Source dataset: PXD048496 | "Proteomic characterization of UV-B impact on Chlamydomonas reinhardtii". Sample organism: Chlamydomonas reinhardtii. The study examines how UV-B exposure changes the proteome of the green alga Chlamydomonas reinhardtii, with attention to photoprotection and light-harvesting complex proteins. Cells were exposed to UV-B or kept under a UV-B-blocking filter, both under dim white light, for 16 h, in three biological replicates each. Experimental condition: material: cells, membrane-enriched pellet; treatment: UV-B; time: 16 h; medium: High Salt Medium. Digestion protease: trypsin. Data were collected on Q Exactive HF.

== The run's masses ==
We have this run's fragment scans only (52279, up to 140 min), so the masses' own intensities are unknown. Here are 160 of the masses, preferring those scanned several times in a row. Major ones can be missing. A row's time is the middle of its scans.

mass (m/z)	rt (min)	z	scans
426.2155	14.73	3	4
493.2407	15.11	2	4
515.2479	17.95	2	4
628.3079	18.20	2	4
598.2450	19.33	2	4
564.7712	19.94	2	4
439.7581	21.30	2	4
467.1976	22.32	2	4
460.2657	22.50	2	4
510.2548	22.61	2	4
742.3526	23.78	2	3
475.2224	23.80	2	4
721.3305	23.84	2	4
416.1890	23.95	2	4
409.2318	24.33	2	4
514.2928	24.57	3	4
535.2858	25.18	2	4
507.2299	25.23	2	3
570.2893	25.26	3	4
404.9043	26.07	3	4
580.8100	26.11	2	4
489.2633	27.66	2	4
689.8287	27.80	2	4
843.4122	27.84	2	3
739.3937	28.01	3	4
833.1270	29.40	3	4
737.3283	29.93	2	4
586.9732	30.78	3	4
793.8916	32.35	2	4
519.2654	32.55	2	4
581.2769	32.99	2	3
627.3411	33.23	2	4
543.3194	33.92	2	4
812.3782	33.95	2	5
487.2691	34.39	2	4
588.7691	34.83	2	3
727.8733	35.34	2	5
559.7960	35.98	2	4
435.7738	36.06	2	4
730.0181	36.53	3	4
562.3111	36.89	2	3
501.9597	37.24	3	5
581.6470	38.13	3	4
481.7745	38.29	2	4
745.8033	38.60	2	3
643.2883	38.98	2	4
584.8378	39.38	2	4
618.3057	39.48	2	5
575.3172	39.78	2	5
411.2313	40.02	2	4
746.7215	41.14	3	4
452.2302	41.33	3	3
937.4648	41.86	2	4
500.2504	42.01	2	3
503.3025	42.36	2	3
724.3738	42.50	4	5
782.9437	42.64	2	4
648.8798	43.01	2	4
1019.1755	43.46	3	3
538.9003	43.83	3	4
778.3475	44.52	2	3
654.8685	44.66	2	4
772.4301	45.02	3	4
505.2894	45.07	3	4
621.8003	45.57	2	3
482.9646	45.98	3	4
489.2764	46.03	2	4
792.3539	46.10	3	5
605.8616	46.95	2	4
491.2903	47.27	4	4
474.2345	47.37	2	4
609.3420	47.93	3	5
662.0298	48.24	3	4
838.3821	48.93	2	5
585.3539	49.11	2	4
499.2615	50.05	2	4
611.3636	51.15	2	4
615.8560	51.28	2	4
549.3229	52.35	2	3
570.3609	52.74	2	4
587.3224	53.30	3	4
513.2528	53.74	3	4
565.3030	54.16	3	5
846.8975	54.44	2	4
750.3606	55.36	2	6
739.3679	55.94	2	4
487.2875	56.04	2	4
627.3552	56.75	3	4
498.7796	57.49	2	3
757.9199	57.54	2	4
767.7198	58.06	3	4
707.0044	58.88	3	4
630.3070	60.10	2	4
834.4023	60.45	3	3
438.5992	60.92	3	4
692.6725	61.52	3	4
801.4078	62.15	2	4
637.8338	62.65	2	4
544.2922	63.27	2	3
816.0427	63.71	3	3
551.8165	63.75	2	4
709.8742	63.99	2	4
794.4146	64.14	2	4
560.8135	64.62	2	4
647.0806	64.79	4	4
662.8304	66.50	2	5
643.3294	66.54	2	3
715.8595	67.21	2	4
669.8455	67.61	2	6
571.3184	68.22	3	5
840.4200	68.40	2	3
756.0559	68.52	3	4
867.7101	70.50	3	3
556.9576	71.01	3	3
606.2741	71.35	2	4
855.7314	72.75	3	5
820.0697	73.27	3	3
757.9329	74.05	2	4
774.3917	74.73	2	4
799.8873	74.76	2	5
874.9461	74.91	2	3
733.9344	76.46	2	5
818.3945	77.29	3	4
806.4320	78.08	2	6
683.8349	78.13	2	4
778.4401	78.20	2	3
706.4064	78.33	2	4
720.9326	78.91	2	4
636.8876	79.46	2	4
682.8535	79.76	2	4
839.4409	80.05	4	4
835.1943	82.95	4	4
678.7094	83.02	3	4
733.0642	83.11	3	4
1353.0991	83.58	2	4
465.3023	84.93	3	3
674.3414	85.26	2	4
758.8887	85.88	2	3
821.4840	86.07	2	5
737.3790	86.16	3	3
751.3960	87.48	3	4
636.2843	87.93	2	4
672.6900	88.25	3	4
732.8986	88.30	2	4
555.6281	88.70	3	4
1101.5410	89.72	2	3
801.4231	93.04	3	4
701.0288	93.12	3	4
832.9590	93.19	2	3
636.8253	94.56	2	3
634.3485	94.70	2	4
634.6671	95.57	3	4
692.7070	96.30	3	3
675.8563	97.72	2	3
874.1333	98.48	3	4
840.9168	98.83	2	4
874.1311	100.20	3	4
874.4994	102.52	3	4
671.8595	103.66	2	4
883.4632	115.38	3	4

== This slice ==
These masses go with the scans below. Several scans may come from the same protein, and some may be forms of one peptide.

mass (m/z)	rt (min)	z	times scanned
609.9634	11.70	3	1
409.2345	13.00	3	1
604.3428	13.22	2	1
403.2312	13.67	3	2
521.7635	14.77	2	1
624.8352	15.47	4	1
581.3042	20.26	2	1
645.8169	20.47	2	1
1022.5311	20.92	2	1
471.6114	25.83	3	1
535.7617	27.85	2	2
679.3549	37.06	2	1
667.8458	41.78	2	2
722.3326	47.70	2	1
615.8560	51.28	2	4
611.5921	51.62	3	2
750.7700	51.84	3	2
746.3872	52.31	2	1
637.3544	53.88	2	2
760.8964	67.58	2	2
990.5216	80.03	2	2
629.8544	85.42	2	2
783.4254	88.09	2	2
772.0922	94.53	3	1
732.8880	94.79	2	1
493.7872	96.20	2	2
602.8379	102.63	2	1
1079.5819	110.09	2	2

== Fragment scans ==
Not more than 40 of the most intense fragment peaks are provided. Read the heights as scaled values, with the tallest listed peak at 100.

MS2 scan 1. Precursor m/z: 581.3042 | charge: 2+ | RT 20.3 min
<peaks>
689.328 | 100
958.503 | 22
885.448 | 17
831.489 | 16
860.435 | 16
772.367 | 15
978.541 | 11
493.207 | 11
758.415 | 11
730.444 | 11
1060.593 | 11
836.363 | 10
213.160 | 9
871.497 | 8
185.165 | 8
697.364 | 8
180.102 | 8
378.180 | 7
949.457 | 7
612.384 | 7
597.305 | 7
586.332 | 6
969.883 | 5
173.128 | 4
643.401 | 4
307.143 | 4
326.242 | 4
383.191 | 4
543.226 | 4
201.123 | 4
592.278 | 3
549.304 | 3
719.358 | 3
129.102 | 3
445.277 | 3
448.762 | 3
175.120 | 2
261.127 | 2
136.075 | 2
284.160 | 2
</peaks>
Putative IDs:
1. IVLM[Oxidation]PVDAC[Carbamidomethyl]K (prob. 0.99)
Source protein: Uncharacterized protein (CHLRE_11g467535v5, A8JF47)
Peaks accounted for:
- 689.328: y6
- 885.448: y8-64
- 772.367: y7-64
- 493.207: y4
- 836.363: y7
- 213.160: b2
- 185.165: a2
- 378.180: y3
- 307.143: y2
- 326.242: b3
- 383.191: internal-PVDA
- 543.226: internal-PVDAC[Carbamidomethyl]
- 592.278: y5
- 549.304: prec-64(2+)
- 129.102: y1-18
- 261.127: internal-LM[Oxidation]
Probable second peptide in the scan: VGATTSVVNAIK, 2+, precursor 580.34. Ions: y4 445.277, y7 730.444, y8 831.489, y11 1060.593

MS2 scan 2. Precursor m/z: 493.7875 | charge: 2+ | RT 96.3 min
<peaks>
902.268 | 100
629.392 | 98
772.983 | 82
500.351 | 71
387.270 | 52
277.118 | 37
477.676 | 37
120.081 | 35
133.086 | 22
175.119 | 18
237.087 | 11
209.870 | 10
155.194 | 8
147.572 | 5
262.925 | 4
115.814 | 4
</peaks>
Putative IDs:
1. [Gln->pyro-Glu]-QVFELLVR (prob. 0.98)
Source protein: Lipid-binding serum glycoprotein C-terminal domain-containing protein (CHLRE_06g278122v5, A0A2K3DNW6)
Peaks accounted for:
- 629.392: y5
- 500.351: y4
- 387.270: y3
- 277.118: internal-FE
- 120.081: F immonium
- 175.119: y1

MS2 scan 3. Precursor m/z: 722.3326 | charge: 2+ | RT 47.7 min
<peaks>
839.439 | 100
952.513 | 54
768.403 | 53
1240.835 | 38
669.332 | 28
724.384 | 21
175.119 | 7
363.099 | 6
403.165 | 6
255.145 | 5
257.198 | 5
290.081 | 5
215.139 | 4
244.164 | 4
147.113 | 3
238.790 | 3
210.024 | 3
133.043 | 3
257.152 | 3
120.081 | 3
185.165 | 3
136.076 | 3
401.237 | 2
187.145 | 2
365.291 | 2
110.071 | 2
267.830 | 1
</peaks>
Putative IDs:
1. SDC[Carbamidomethyl]ELAVSFYPR (prob. 0.99)
Source protein: Uncharacterized protein (CHLRE_01g019600v5, A8HPS9)
Peaks accounted for:
- 839.439: y7
- 952.513: y8
- 768.403: y6
- 669.332: y5
- 175.119: y1
- 363.099: b3
- 403.165: internal-C[Carbamidomethyl]EL
- 255.145: y2-17
- 290.081: internal-C[Carbamidomethyl]E
- 133.043: C(cam) immonium
- 120.081: F immonium
- 136.076: Y immonium

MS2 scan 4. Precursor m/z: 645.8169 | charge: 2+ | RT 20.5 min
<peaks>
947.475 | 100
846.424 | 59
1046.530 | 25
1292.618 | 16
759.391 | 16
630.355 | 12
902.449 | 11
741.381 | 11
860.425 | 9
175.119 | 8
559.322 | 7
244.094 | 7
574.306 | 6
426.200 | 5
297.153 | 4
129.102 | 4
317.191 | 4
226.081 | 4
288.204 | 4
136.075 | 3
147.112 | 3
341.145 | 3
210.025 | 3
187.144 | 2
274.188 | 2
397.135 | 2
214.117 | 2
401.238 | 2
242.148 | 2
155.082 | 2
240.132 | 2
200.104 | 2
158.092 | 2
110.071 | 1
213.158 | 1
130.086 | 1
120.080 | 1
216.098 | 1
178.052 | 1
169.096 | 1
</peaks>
Putative IDs:
1. ENVTSEALEAAR isolated at M+1 (prob. 0.90)
Source protein: Uncharacterized protein (CHLRE_09g388200v5, A8IZK3)
Peaks accounted for:
- 947.475: y9
- 846.424: y8
- 1046.530: y10
- 759.391: y7
- 630.355: y6
- 741.381: y7-18
- 175.119: y1
- 559.322: y5
- 244.094: b2
- 426.200: b4-18
- 317.191: y3
- 226.081: b2-18
- 214.117: internal-NV
- 158.092: y1-17
- 216.098: a2

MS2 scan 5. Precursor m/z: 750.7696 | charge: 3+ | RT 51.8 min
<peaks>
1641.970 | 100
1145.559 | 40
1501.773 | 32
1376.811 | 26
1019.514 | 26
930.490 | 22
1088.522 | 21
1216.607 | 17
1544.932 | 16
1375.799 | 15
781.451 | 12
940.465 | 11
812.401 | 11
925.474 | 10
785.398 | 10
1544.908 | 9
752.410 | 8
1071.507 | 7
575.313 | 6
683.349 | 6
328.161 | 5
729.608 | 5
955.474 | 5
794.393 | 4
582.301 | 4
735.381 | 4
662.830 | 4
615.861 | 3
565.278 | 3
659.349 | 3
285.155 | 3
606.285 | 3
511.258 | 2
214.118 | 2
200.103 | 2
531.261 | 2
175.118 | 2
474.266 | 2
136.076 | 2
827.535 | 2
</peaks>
Putative IDs:
1. AQQLPAPPAPSIGLKPEVLPAR (prob. 0.90)
Source protein: Uncharacterized protein (CHLRE_16g684250v5, A0A2K3CUU7)
Peaks accounted for:
- 1641.970: y16
- 1376.811: y13
- 781.451: y7
- 1544.908: y15
- 328.161: b3
- 200.103: b2
- 175.118: y1

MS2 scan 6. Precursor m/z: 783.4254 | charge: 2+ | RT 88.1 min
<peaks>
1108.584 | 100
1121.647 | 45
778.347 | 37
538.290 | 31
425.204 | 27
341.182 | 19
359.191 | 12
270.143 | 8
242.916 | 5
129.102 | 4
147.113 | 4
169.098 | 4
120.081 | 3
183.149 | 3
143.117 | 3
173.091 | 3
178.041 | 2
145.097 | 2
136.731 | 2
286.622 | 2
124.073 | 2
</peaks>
Putative IDs:
1. VSTAVSDLAALIYDK (prob. 0.90)
Source protein: TOG domain-containing protein (CHLRE_14g633750v5, A0A2K3CZ10)
Peaks accounted for:
- 1108.584: y10
- 538.290: y4
- 425.204: y3
- 341.182: b4-18
- 359.191: b4
- 270.143: b3-18
- 129.102: y1-18
- 147.113: y1
- 169.098: b2-18
- 173.091: internal-TA
- 145.097: internal-TA-28

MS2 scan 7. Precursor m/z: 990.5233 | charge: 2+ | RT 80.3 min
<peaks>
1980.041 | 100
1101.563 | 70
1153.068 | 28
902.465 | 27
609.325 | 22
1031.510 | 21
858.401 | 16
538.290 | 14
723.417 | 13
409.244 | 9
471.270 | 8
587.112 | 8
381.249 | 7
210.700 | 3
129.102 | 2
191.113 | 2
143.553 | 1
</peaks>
Putative IDs:
1. [Gln->pyro-Glu]-QALLEALVQEPDRNVSSK (prob. 0.90)
Source protein: TOG domain-containing protein (CHLRE_14g633750v5, A0A2K3CZ10)
Peaks accounted for:
- 1980.041: prec
- 902.465: y8
- 609.325: b6
- 1031.510: y9
- 538.290: b5
- 409.244: b4
- 381.249: a4
- 129.102: y1-18

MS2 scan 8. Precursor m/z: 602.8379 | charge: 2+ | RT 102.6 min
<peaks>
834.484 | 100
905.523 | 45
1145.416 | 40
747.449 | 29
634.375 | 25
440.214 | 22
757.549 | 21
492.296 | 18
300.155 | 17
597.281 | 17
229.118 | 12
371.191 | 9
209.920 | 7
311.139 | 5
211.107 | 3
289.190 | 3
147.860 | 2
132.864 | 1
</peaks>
Putative IDs:
1. [Formyl]-TVAASLAAGLFR (prob. 0.90)
Source protein: Uncharacterized protein (CHLRE_11g467535v5, A8JF47)
Peaks accounted for:
- 834.484: y8
- 905.523: y9
- 747.449: y7
- 634.375: y6
- 440.214: b5-18
- 492.296: y4
- 300.155: b3
- 229.118: b2
- 371.191: b4
- 211.107: b2-18

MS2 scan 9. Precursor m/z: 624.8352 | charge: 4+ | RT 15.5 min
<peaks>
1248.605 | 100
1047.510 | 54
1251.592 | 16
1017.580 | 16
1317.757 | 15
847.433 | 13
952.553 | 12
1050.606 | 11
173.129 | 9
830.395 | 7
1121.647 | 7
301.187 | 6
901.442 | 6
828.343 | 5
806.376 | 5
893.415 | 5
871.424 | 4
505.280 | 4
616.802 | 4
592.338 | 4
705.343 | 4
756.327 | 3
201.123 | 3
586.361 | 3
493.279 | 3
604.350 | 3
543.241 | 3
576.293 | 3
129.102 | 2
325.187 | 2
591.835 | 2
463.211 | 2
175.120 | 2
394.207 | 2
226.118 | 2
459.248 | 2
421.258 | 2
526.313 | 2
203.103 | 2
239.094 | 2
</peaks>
Putative IDs:
1. TEPAPQVAQQEPVAPSRPAAVAPGK (prob. 0.60)
2. other (prob. 0.40)
Source protein: MI domain-containing protein (CHLRE_12g529950v5, A0A2K3D4R1), if the peptide is right
Peaks accounted for:
- 1317.757: y14
- 1050.606: y11
- 1121.647: y12
- 301.187: y3
- 705.343: b7-18
- 129.102: y1-18
- 203.103: a2
Probable second peptide in the scan: TVAENEVVQMK, 2+, precursor 624.32. Ions: b2 201.123, y4 505.280, y5 604.350, y7 847.433, y9 1047.510

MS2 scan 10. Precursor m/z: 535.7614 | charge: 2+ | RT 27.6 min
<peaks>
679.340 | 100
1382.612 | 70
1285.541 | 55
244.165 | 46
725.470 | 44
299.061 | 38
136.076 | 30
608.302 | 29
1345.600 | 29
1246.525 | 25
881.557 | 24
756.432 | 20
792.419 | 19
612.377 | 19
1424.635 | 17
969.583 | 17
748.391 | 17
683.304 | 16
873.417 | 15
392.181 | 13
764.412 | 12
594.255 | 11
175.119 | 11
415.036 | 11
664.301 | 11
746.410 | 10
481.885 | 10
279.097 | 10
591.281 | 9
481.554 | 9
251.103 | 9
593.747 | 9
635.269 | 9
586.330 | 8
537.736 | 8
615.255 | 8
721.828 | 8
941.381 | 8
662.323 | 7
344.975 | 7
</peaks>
Putative IDs:
1. [Formyl]-SYLANSYPK (prob. 0.85)
2. other (prob. 0.15)
Source protein: ATP synthase subunit alpha, chloroplastic (atpA, P26526)
Peaks accounted for:
- 679.340: y6
- 244.165: y2
- 136.076: Y immonium
- 608.302: y5
- 792.419: y7
- 392.181: b3
- 279.097: b2
- 591.281: y5-17
- 251.103: a2

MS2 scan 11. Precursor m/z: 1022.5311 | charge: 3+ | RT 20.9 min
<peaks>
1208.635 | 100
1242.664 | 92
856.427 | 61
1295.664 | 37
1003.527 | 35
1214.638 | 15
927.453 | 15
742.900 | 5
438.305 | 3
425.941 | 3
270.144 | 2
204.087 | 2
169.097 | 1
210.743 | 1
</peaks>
Putative IDs:
1. RPPVQPAGEAPAAPATSTASPALAPAAGAGQER (prob. 0.60)
2. other (prob. 0.40)
Source protein: Uncharacterized protein (CHLRE_16g684250v5, A0A2K3CUU7), if the peptide is right
Peaks accounted for:
- 1208.635: y13
- 1242.664: b13
- 856.427: y9
- 1295.664: y14
- 1003.527: b10
- 927.453: y10
- 270.144: internal-PAT
- 169.097: internal-PA

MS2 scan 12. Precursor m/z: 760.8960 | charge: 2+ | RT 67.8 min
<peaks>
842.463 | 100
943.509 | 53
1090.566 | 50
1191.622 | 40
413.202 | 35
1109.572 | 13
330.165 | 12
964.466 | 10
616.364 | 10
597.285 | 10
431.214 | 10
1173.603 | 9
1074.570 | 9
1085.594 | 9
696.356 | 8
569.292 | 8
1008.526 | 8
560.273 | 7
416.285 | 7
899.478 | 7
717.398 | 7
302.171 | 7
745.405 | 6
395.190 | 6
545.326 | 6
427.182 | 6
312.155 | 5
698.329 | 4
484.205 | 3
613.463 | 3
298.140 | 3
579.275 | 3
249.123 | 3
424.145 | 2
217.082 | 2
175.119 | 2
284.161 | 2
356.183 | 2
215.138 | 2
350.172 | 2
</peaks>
Putative IDs:
1. [Formyl]-STLTFTPEAEGLVK (prob. 0.85)
2. other (prob. 0.15)
Source protein: ATP synthase subunit alpha, chloroplastic (atpA, P26526)
Peaks accounted for:
- 842.463: y8
- 943.509: y9
- 1090.566: y10
- 1191.622: y11
- 413.202: b4-18
- 330.165: b3
- 616.364: y6
- 597.285: internal-PEAEGL
- 431.214: b4
- 1173.603: y11-18
- 560.273: b5-18
- 416.285: y4
- 302.171: a3
- 745.405: y7
- 545.326: y5
- 427.182: internal-PEAE
- 312.155: b3-18
- 484.205: internal-PEAEG
- 298.140: internal-PEA
- 249.123: internal-TF
- 217.082: b2
- 215.138: internal-TL
- 350.172: internal-TFT

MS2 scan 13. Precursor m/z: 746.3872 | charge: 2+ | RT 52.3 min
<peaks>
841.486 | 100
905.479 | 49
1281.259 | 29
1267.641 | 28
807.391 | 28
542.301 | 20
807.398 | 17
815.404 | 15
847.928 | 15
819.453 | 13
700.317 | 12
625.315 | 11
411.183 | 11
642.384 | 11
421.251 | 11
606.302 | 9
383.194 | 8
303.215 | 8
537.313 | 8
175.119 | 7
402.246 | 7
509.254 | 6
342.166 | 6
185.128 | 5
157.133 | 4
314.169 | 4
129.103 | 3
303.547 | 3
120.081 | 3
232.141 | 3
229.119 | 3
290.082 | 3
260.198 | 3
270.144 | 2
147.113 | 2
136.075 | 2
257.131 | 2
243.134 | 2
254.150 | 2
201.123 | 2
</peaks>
Putative IDs:
1. ALEC[Carbamidomethyl]ISLVGM[Oxidation]AVGR (prob. 0.99)
Source protein: TOG domain-containing protein (CHLRE_14g633750v5, A0A2K3CZ10)
Peaks accounted for:
- 841.486: y9-64
- 905.479: y9
- 542.301: y6-64
- 606.302: y6
- 175.119: y1
- 402.246: y4
- 185.128: b2
- 157.133: a2
- 314.169: b3
- 232.141: y2

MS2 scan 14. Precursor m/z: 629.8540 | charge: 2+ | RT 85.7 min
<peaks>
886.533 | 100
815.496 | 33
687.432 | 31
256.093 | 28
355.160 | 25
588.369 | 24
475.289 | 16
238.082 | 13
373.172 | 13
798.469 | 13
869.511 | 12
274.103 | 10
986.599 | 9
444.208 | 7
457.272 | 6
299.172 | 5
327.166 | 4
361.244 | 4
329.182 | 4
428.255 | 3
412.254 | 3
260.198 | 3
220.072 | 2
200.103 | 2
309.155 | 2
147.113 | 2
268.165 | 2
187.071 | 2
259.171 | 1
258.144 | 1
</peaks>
Putative IDs:
1. [Formyl]-ASSVAQVLNTLK (prob. 0.90)
Source protein: ATP synthase subunit alpha, chloroplastic (atpA, P26526)
Peaks accounted for:
- 886.533: y8
- 815.496: y7
- 687.432: y6
- 256.093: b3-18
- 355.160: b4-18
- 588.369: y5
- 475.289: y4
- 373.172: b4
- 798.469: y7-17
- 869.511: y8-17
- 274.103: b3
- 444.208: b5
- 457.272: y4-18
- 299.172: internal-VAQ
- 361.244: y3
- 329.182: internal-LNT
- 412.254: internal-AQVL
- 260.198: y2
- 200.103: internal-AQ
- 147.113: y1
- 187.071: b2
- 258.144: internal-SVA

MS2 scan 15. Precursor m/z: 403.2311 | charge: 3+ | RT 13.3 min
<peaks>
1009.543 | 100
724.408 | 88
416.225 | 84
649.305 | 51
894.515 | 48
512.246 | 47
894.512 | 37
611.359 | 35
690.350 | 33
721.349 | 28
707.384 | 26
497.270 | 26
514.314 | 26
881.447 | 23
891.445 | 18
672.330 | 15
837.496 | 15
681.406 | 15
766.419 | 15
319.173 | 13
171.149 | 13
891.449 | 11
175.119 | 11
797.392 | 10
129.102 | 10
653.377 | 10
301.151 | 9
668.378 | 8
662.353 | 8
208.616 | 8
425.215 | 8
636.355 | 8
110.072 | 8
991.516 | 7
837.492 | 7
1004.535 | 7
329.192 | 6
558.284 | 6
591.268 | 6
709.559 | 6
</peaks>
Putative IDs:
1. VVDGLARPVD[Dehydrated]GK (prob. 0.85)
2. other (prob. 0.15)
Source protein: ATP synthase subunit alpha, chloroplastic (atpA, P26526)
Peaks accounted for:
- 1009.543: y10
- 724.408: y7
- 894.515: y9
- 707.384: y7-17
- 497.270: y5
- 837.496: y8
- 171.149: a2
- 129.102: y1-18
- 653.377: y6
- 301.151: y3
- 636.355: y6-17

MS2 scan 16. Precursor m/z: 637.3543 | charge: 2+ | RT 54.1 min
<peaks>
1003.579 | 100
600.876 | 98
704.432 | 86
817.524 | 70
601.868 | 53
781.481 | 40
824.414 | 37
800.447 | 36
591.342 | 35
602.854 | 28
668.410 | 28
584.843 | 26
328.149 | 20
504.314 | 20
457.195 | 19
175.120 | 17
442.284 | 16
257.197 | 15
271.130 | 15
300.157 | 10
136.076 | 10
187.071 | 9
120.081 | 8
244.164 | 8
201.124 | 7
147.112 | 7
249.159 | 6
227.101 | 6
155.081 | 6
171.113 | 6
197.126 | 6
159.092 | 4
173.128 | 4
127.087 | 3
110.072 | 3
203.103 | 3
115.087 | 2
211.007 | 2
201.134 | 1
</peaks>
Putative IDs:
1. [Formyl]-EIGEILSTAGKK (prob. 0.85)
2. other (prob. 0.15)
Source protein: Uncharacterized protein (CHLRE_11g467535v5, A8JF47)
Peaks accounted for:
- 1003.579: y10
- 704.432: y7
- 817.524: y8
- 591.342: y6
- 328.149: b3
- 504.314: y5
- 457.195: b4
- 257.197: y2-18
- 271.130: b2
- 300.157: a3
- 187.071: internal-GE
- 201.124: internal-LS
- 147.112: y1
- 171.113: internal-IG
- 173.128: internal-LS-28

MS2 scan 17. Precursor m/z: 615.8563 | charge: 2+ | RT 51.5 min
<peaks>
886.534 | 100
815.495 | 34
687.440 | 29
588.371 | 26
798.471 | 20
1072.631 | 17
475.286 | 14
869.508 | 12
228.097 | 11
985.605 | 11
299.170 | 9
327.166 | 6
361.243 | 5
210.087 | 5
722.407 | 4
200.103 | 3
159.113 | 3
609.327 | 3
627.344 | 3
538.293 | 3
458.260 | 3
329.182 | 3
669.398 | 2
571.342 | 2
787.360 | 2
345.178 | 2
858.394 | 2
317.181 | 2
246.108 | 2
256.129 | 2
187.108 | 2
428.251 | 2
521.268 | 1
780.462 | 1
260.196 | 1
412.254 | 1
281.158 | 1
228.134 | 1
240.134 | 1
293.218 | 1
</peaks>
Relative to scan 14, this peptide measures about 28.00 Da lighter. The peaks in common include scan 14's y2, y3, y4, y5, y6, y7 and y8. Shifted by that mass: scan 14's b3 to 246.108, b4 to 345.178.
Putative IDs:
1. ASSVAQVLNTLK (prob. 0.99)
Source protein: ATP synthase subunit alpha, chloroplastic (atpA, P26526)
Peaks accounted for:
- 886.534: y8
- 815.495: y7
- 687.440: y6
- 588.371: y5
- 798.471: y7-17
- 1072.631: y10
- 475.286: y4
- 869.508: y8-17
- 228.097: b3-18
- 985.605: y9
- 299.170: internal-VAQ
- 327.166: b4-18
- 361.243: y3
- 200.103: internal-AQ
- 159.113: internal-SV-28
- 458.260: y4-17
- 329.182: internal-LNT
- 571.342: y5-17
- 345.178: b4
- 317.181: a4
- 246.108: b3
- 187.108: internal-SV
- 428.251: internal-VLNT
- 260.196: y2
- 412.254: internal-AQVL
- 228.134: internal-QV

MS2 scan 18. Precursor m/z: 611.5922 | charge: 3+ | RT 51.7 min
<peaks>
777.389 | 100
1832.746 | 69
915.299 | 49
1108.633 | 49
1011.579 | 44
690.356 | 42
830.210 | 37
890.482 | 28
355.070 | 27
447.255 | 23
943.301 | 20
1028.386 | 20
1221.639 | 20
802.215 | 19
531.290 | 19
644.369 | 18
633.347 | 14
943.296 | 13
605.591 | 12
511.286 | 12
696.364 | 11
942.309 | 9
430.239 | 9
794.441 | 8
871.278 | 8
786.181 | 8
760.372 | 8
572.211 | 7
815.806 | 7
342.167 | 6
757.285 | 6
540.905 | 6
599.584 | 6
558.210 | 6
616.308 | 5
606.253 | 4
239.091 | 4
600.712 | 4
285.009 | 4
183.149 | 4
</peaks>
Putative IDs: unidentified

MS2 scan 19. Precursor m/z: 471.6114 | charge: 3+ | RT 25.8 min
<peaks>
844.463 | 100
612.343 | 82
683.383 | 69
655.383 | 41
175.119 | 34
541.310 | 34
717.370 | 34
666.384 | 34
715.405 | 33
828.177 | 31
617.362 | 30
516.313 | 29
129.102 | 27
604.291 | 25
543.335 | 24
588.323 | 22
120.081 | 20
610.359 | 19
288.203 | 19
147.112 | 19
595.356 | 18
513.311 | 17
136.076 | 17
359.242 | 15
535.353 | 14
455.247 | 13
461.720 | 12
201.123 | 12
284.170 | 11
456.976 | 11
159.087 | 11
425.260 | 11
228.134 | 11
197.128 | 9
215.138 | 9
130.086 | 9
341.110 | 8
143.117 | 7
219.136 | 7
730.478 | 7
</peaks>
Putative IDs:
1. RAEALAALTAAQVK (prob. 0.90)
Source protein: Uncharacterized protein (CHLRE_16g684250v5, A0A2K3CUU7)
Peaks accounted for:
- 612.343: b6
- 683.383: b7
- 655.383: a7
- 541.310: b5
- 617.362: y6
- 516.313: y5
- 129.102: y1-18
- 147.112: y1
- 513.311: a5
- 130.086: y1-17

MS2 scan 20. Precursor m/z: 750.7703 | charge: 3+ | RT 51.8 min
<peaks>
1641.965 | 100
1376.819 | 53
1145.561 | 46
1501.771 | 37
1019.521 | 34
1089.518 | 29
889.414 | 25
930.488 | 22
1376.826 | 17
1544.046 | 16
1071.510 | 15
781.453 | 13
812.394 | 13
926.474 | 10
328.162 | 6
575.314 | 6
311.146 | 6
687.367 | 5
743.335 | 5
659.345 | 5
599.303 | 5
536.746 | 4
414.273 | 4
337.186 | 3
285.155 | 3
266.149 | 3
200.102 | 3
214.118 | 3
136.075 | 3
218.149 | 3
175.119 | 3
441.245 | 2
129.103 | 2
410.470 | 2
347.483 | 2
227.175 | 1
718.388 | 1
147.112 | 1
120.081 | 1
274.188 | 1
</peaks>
The same precursor as scan 5 and at about the same time. Shared peaks include scan 5's b2, b3, y1, y7, y13 and y16.
Putative IDs:
1. AQQLPAPPAPSIGLKPEVLPAR (prob. 0.90)
Source protein: Uncharacterized protein (CHLRE_16g684250v5, A0A2K3CUU7)
Peaks accounted for:
- 1641.965: y16
- 1376.826: y13
- 781.453: y7
- 328.162: b3
- 337.186: internal-APPA
- 266.149: internal-PAP
- 200.102: b2
- 175.119: y1
- 441.245: b4

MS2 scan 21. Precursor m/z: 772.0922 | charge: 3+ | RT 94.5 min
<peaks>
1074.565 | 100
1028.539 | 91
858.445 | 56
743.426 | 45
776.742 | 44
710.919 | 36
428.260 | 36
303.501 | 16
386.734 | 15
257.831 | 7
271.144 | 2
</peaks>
Putative IDs:
1. RSVYEPLATGLVAVDAMIPVGR (prob. 0.60)
2. other (prob. 0.40)
Source protein: ATP synthase subunit alpha, chloroplastic (atpA, P26526), if the peptide is right
Peaks accounted for:
- 1074.565: b10
- 1028.539: y10
- 858.445: y8
- 743.426: y7
- 428.260: y4

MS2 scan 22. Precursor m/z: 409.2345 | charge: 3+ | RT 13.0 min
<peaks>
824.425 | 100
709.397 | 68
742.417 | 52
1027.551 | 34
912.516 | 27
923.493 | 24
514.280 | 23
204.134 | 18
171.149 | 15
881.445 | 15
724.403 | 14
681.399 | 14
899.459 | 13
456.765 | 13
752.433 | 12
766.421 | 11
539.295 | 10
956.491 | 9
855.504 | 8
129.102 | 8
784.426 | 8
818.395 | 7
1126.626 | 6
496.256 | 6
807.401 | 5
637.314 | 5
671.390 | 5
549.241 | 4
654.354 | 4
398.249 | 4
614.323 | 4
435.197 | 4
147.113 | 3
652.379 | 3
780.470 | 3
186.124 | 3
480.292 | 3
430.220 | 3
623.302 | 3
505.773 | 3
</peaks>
Compared with scan 15, this peptide measures about 18.01 Da heavier. Moved by the same mass: scan 15's y6 to 671.390, y7 to 742.417, y8 to 855.504, y9 to 912.516, y10 to 1027.551.
Putative IDs:
1. VVDGLARPVDGK (prob. 0.99)
Source protein: ATP synthase subunit alpha, chloroplastic (atpA, P26526)
Peaks accounted for:
- 742.417: y7
- 1027.551: y10
- 912.516: y9
- 514.280: y10(2+)
- 204.134: y2
- 171.149: a2
- 724.403: y7-18
- 456.765: y9(2+)
- 855.504: y8
- 129.102: y1-18
- 1126.626: y11
- 671.390: y6
- 654.354: y6-17
- 398.249: internal-GLAR
- 147.113: y1
- 186.124: y2-18
- 505.773: y10-17(2+)

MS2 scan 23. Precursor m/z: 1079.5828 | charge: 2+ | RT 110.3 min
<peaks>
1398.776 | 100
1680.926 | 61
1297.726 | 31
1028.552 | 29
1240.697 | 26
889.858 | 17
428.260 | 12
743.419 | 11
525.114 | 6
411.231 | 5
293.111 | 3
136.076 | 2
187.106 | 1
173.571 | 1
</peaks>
Putative IDs:
1. SVYEPLATGLVAVDAMIPVGR (prob. 0.90)
Source protein: ATP synthase subunit alpha, chloroplastic (atpA, P26526)
Peaks accounted for:
- 1398.776: y14
- 1297.726: y13
- 1028.552: y10
- 1240.697: y12
- 428.260: y4
- 743.419: y7
- 411.231: y4-17
- 293.111: internal-YE
- 136.076: Y immonium
- 187.106: b2

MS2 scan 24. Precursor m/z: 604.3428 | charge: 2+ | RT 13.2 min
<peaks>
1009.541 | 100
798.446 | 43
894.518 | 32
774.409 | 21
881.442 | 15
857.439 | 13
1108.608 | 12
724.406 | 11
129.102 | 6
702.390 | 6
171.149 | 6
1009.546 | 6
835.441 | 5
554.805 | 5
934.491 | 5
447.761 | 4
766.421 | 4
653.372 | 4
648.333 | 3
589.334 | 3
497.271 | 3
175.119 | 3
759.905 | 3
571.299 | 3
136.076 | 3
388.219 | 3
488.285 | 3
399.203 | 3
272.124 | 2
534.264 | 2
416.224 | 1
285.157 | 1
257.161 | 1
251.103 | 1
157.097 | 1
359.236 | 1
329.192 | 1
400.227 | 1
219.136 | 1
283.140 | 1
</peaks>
Putative IDs:
1. VVDGLARPVD[Dehydrated]GK (prob. 0.25)
2. other (prob. 0.75)
Source protein: ATP synthase subunit alpha, chloroplastic (atpA, P26526), if the peptide is right
Peaks accounted for:
- 1009.541: y10
- 894.518: y9
- 1108.608: y11
- 724.406: y7
- 129.102: y1-18
- 171.149: a2
- 554.805: y11(2+)
- 447.761: y9(2+)
- 653.372: y6
- 497.271: y5
- 272.124: internal-VDG
- 283.140: y3-18

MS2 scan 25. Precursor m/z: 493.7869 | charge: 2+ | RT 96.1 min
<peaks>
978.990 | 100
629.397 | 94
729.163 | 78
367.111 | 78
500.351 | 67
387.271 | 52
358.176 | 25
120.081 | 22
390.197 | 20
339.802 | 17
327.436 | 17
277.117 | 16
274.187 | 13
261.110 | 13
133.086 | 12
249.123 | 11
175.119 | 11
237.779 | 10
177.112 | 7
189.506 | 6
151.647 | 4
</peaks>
The same precursor as scan 2 and at about the same time. Recurring here: scan 2's y1, y3, y4 and y5.
Putative IDs:
1. [Gln->pyro-Glu]-QVFELLVR (prob. 0.99)
Source protein: Lipid-binding serum glycoprotein C-terminal domain-containing protein (CHLRE_06g278122v5, A0A2K3DNW6)
Peaks accounted for:
- 629.397: y5
- 500.351: y4
- 387.271: y3
- 358.176: b3
- 120.081: F immonium
- 277.117: internal-FE
- 274.187: y2
- 249.123: internal-FE-28
- 175.119: y1

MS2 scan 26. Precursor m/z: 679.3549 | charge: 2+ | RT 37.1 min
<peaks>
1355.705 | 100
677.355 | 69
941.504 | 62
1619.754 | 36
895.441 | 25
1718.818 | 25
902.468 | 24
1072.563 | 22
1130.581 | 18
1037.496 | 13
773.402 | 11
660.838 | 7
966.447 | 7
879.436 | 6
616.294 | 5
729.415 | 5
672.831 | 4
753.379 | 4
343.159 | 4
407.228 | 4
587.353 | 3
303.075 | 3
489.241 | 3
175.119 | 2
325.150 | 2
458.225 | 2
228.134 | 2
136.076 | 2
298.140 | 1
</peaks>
Putative IDs:
1. LNDLEDALQQAK (prob. 0.70)
2. other (prob. 0.30)
Source protein: Keratin, type II cytoskeletal 1 (KRT1, P04264, Homo sapiens) (or a close relative), a common contaminant, if the peptide is right
Peaks accounted for:
- 902.468: y8
- 1130.581: y10
- 773.402: y7
- 343.159: b3
- 587.353: y5
- 325.150: b3-18
- 228.134: b2

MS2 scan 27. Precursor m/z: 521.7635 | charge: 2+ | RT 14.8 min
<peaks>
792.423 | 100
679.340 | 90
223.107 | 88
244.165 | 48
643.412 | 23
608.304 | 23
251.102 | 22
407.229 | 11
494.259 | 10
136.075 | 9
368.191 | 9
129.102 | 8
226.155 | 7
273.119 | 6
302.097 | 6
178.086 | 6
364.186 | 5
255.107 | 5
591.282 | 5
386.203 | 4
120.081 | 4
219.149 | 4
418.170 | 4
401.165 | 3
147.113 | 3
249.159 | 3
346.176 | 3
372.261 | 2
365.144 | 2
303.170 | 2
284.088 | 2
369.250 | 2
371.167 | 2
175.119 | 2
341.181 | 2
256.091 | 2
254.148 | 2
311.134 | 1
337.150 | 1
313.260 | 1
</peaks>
Relative to scan 10, the neutral mass is about 28.00 Da lighter. Shared peaks include scan 10's y2, y5, y6 and y7. Shifted by that mass: that scan's b2 to 251.102, b3 to 364.186.
Putative IDs:
1. SYLANSYPK (prob. 0.99)
Source protein: ATP synthase subunit alpha, chloroplastic (atpA, P26526)
Peaks accounted for:
- 792.423: y7
- 679.340: y6
- 223.107: a2
- 244.165: y2
- 608.304: y5
- 251.102: b2
- 407.229: y3
- 494.259: y4
- 136.075: Y immonium
- 129.102: y1-18
- 226.155: y2-18
- 273.119: internal-ANS
- 364.186: b3
- 255.107: internal-ANS-18
- 591.282: y5-17
- 386.203: internal-LANS
- 147.113: y1
- 346.176: b3-18
- 365.144: internal-NSY

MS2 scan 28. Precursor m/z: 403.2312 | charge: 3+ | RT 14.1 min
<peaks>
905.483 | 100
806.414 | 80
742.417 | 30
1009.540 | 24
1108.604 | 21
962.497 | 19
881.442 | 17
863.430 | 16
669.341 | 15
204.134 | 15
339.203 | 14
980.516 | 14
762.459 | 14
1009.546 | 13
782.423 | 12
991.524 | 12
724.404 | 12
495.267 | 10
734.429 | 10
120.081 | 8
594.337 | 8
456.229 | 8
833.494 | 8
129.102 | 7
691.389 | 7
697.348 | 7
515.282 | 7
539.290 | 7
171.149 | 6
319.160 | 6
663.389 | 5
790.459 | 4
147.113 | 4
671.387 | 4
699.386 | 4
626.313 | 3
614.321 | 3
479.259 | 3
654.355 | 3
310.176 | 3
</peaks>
Compared with scan 22, this peptide measures about 18.01 Da lighter. The peaks in common include scan 22's y1, y2, y6 and y7. Moved by the same mass: scan 22's y10 to 1009.540, y11 to 1108.604.
Putative IDs:
1. VVD[Dehydrated]GLARPVDGK (prob. 0.85)
2. other (prob. 0.15)
Source protein: ATP synthase subunit alpha, chloroplastic (atpA, P26526)
Peaks accounted for:
- 742.417: y7
- 1009.540: y10
- 1108.604: y11
- 204.134: y2
- 762.459: a8
- 991.524: y10-18
- 724.404: y7-18
- 129.102: y1-18
- 515.282: y5
- 171.149: a2
- 319.160: y3
- 790.459: b8
- 147.113: y1
- 671.387: y6
- 654.355: y6-17

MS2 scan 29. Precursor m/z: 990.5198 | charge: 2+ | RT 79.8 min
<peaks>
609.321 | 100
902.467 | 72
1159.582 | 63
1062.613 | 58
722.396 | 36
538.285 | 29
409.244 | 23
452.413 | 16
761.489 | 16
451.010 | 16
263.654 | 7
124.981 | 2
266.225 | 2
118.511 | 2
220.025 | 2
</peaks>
Same precursor as scan 7. The peaks in common include scan 7's b4, b5, b6 and y8.
Putative IDs:
1. [Gln->pyro-Glu]-QALLEALVQEPDRNVSSK (prob. 0.90)
Source protein: TOG domain-containing protein (CHLRE_14g633750v5, A0A2K3CZ10)
Peaks accounted for:
- 609.321: b6
- 902.467: y8
- 1159.582: y10
- 722.396: b7
- 538.285: b5
- 409.244: b4

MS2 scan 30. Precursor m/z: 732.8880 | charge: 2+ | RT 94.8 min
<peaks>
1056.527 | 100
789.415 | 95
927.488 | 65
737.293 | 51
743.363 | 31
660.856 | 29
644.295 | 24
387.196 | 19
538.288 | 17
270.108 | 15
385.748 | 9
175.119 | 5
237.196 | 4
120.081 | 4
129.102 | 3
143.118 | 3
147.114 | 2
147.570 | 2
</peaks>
Putative IDs:
1. [Gln->pyro-Glu]-QALLEALVQEPDR (prob. 0.99)
Source protein: TOG domain-containing protein (CHLRE_14g633750v5, A0A2K3CZ10)
Peaks accounted for:
- 1056.527: y9
- 927.488: y8
- 743.363: y6
- 644.295: y5
- 387.196: y3
- 538.288: b5
- 175.119: y1

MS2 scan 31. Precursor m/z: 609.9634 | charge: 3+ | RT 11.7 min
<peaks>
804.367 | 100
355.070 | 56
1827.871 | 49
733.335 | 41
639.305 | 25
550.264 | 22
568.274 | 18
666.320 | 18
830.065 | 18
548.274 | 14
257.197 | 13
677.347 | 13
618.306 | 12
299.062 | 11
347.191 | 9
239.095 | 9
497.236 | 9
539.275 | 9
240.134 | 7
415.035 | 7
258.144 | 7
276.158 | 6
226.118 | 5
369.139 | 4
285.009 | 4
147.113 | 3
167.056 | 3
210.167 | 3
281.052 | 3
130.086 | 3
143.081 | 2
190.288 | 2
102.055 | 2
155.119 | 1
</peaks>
Putative IDs:
1. [Gln->pyro-Glu]-QAADKAAQEKADAEAAEK (prob. 0.99)
Source protein: Uncharacterized protein (CHLRE_11g467535v5, A8JF47)
Peaks accounted for:
- 804.367: y8
- 1827.871: prec
- 733.335: y7
- 639.305: b7
- 550.264: b6-18
- 568.274: b6
- 666.320: y13(2+)
- 548.274: b11(2+)
- 618.306: y6
- 347.191: y3
- 497.236: b5
- 539.275: b11-18(2+)
- 258.144: y2-18
- 276.158: y2
- 226.118: a3
- 369.139: b4
- 147.113: y1
- 130.086: y1-17
- 143.081: internal-AA
- 102.055: E immonium

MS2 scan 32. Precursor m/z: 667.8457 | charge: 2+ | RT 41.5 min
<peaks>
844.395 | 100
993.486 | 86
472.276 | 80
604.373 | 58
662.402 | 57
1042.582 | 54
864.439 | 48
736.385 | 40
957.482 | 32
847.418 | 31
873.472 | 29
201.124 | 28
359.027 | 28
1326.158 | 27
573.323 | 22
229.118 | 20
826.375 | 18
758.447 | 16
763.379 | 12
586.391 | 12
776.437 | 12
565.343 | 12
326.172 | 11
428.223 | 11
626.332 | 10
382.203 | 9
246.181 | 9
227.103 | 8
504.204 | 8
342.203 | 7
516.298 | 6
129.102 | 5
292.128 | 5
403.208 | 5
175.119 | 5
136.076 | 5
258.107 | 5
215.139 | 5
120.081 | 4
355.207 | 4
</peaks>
Putative IDs:
1. DLIEQYTPEVK (prob. 0.99)
Source protein: ATP synthase subunit alpha, chloroplastic (atpA, P26526)
Peaks accounted for:
- 993.486: y8
- 472.276: y4
- 864.439: y7
- 736.385: y6
- 847.418: y7-17
- 201.124: a2
- 573.323: y5
- 229.118: b2
- 326.172: internal-PEV
- 246.181: y2
- 342.203: b3
- 129.102: y1-18
- 136.076: Y immonium

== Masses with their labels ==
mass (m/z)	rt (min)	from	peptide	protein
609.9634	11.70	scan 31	[Gln->pyro-Glu]-QAADKAAQEKADAEAAEK	Uncharacterized protein (A8JF47)
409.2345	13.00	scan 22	VVDGLARPVDGK	atpA
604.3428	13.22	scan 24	VVDGLARPVD[Dehydrated]GK (only a guess)	atpA, if the peptide is right
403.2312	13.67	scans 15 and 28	VVDGLARPVD[Dehydrated]GK	atpA
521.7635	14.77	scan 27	SYLANSYPK	atpA
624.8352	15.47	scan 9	TEPAPQVAQQEPVAPSRPAAVAPGK (uncertain)	MI domain-containing protein (A0A2K3D4R1), if the peptide is right
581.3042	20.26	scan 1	IVLM[Oxidation]PVDAC[Carbamidomethyl]K	Uncharacterized protein (A8JF47)
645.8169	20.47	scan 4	ENVTSEALEAAR isolated at M+1	Uncharacterized protein (A8IZK3)
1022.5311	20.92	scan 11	RPPVQPAGEAPAAPATSTASPALAPAAGAGQER (uncertain)	Uncharacterized protein (A0A2K3CUU7), if the peptide is right
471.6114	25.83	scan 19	RAEALAALTAAQVK	Uncharacterized protein (A0A2K3CUU7)
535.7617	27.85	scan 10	[Formyl]-SYLANSYPK	atpA
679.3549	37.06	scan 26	LNDLEDALQQAK (uncertain)	KRT1 of Homo sapiens (or a close relative), a contaminant, if the peptide is right
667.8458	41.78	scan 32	DLIEQYTPEVK	atpA
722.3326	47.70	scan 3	SDC[Carbamidomethyl]ELAVSFYPR	Uncharacterized protein (A8HPS9)
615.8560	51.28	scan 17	ASSVAQVLNTLK	atpA
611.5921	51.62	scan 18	not assigned	-
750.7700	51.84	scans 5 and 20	AQQLPAPPAPSIGLKPEVLPAR	Uncharacterized protein (A0A2K3CUU7)
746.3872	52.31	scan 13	ALEC[Carbamidomethyl]ISLVGM[Oxidation]AVGR	TOG domain-containing protein (A0A2K3CZ10)
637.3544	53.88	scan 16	[Formyl]-EIGEILSTAGKK	Uncharacterized protein (A8JF47)
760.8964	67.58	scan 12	[Formyl]-STLTFTPEAEGLVK	atpA
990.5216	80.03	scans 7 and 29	[Gln->pyro-Glu]-QALLEALVQEPDRNVSSK	TOG domain-containing protein (A0A2K3CZ10)
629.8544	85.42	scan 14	[Formyl]-ASSVAQVLNTLK	atpA
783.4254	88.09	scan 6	VSTAVSDLAALIYDK	TOG domain-containing protein (A0A2K3CZ10)
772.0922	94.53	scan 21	RSVYEPLATGLVAVDAMIPVGR (uncertain)	atpA, if the peptide is right
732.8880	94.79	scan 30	[Gln->pyro-Glu]-QALLEALVQEPDR	TOG domain-containing protein (A0A2K3CZ10)
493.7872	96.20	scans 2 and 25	[Gln->pyro-Glu]-QVFELLVR	Lipid-binding serum glycoprotein C-terminal domain-containing protein (A0A2K3DNW6)
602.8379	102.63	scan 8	[Formyl]-TVAASLAAGLFR	Uncharacterized protein (A8JF47)
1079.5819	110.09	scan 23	SVYEPLATGLVAVDAMIPVGR	atpA

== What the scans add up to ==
- Scans 1, 8, 16 and 31: 4 peptides of Uncharacterized protein (CHLRE_11g467535v5, A8JF47). These scans cover residues 113-124, 216-237 and 389-406 of its 416 residues.
- Scans 5, 19 and 20: 2 peptides of Uncharacterized protein (CHLRE_16g684250v5, A0A2K3CUU7). These scans cover residues 332-353 and 943-956 of its 1235 residues. Scan 11 may belong here too.
- Scans 6, 7, 13, 29 and 30: 4 peptides of TOG domain-containing protein (CHLRE_14g633750v5, A0A2K3CZ10). These scans cover residues 104-136 and 569-582 of its 1129 residues.
- Scans 10, 12, 14, 15, 17, 22, 23, 27, 28 and 32: 6 peptides of ATP synthase subunit alpha, chloroplastic (atpA, P26526). These scans cover residues 15-25, 108-119, 142-162, 203-214, 463-471 and 478-491 of its 508 residues. Scans 21 and 24 may belong here too.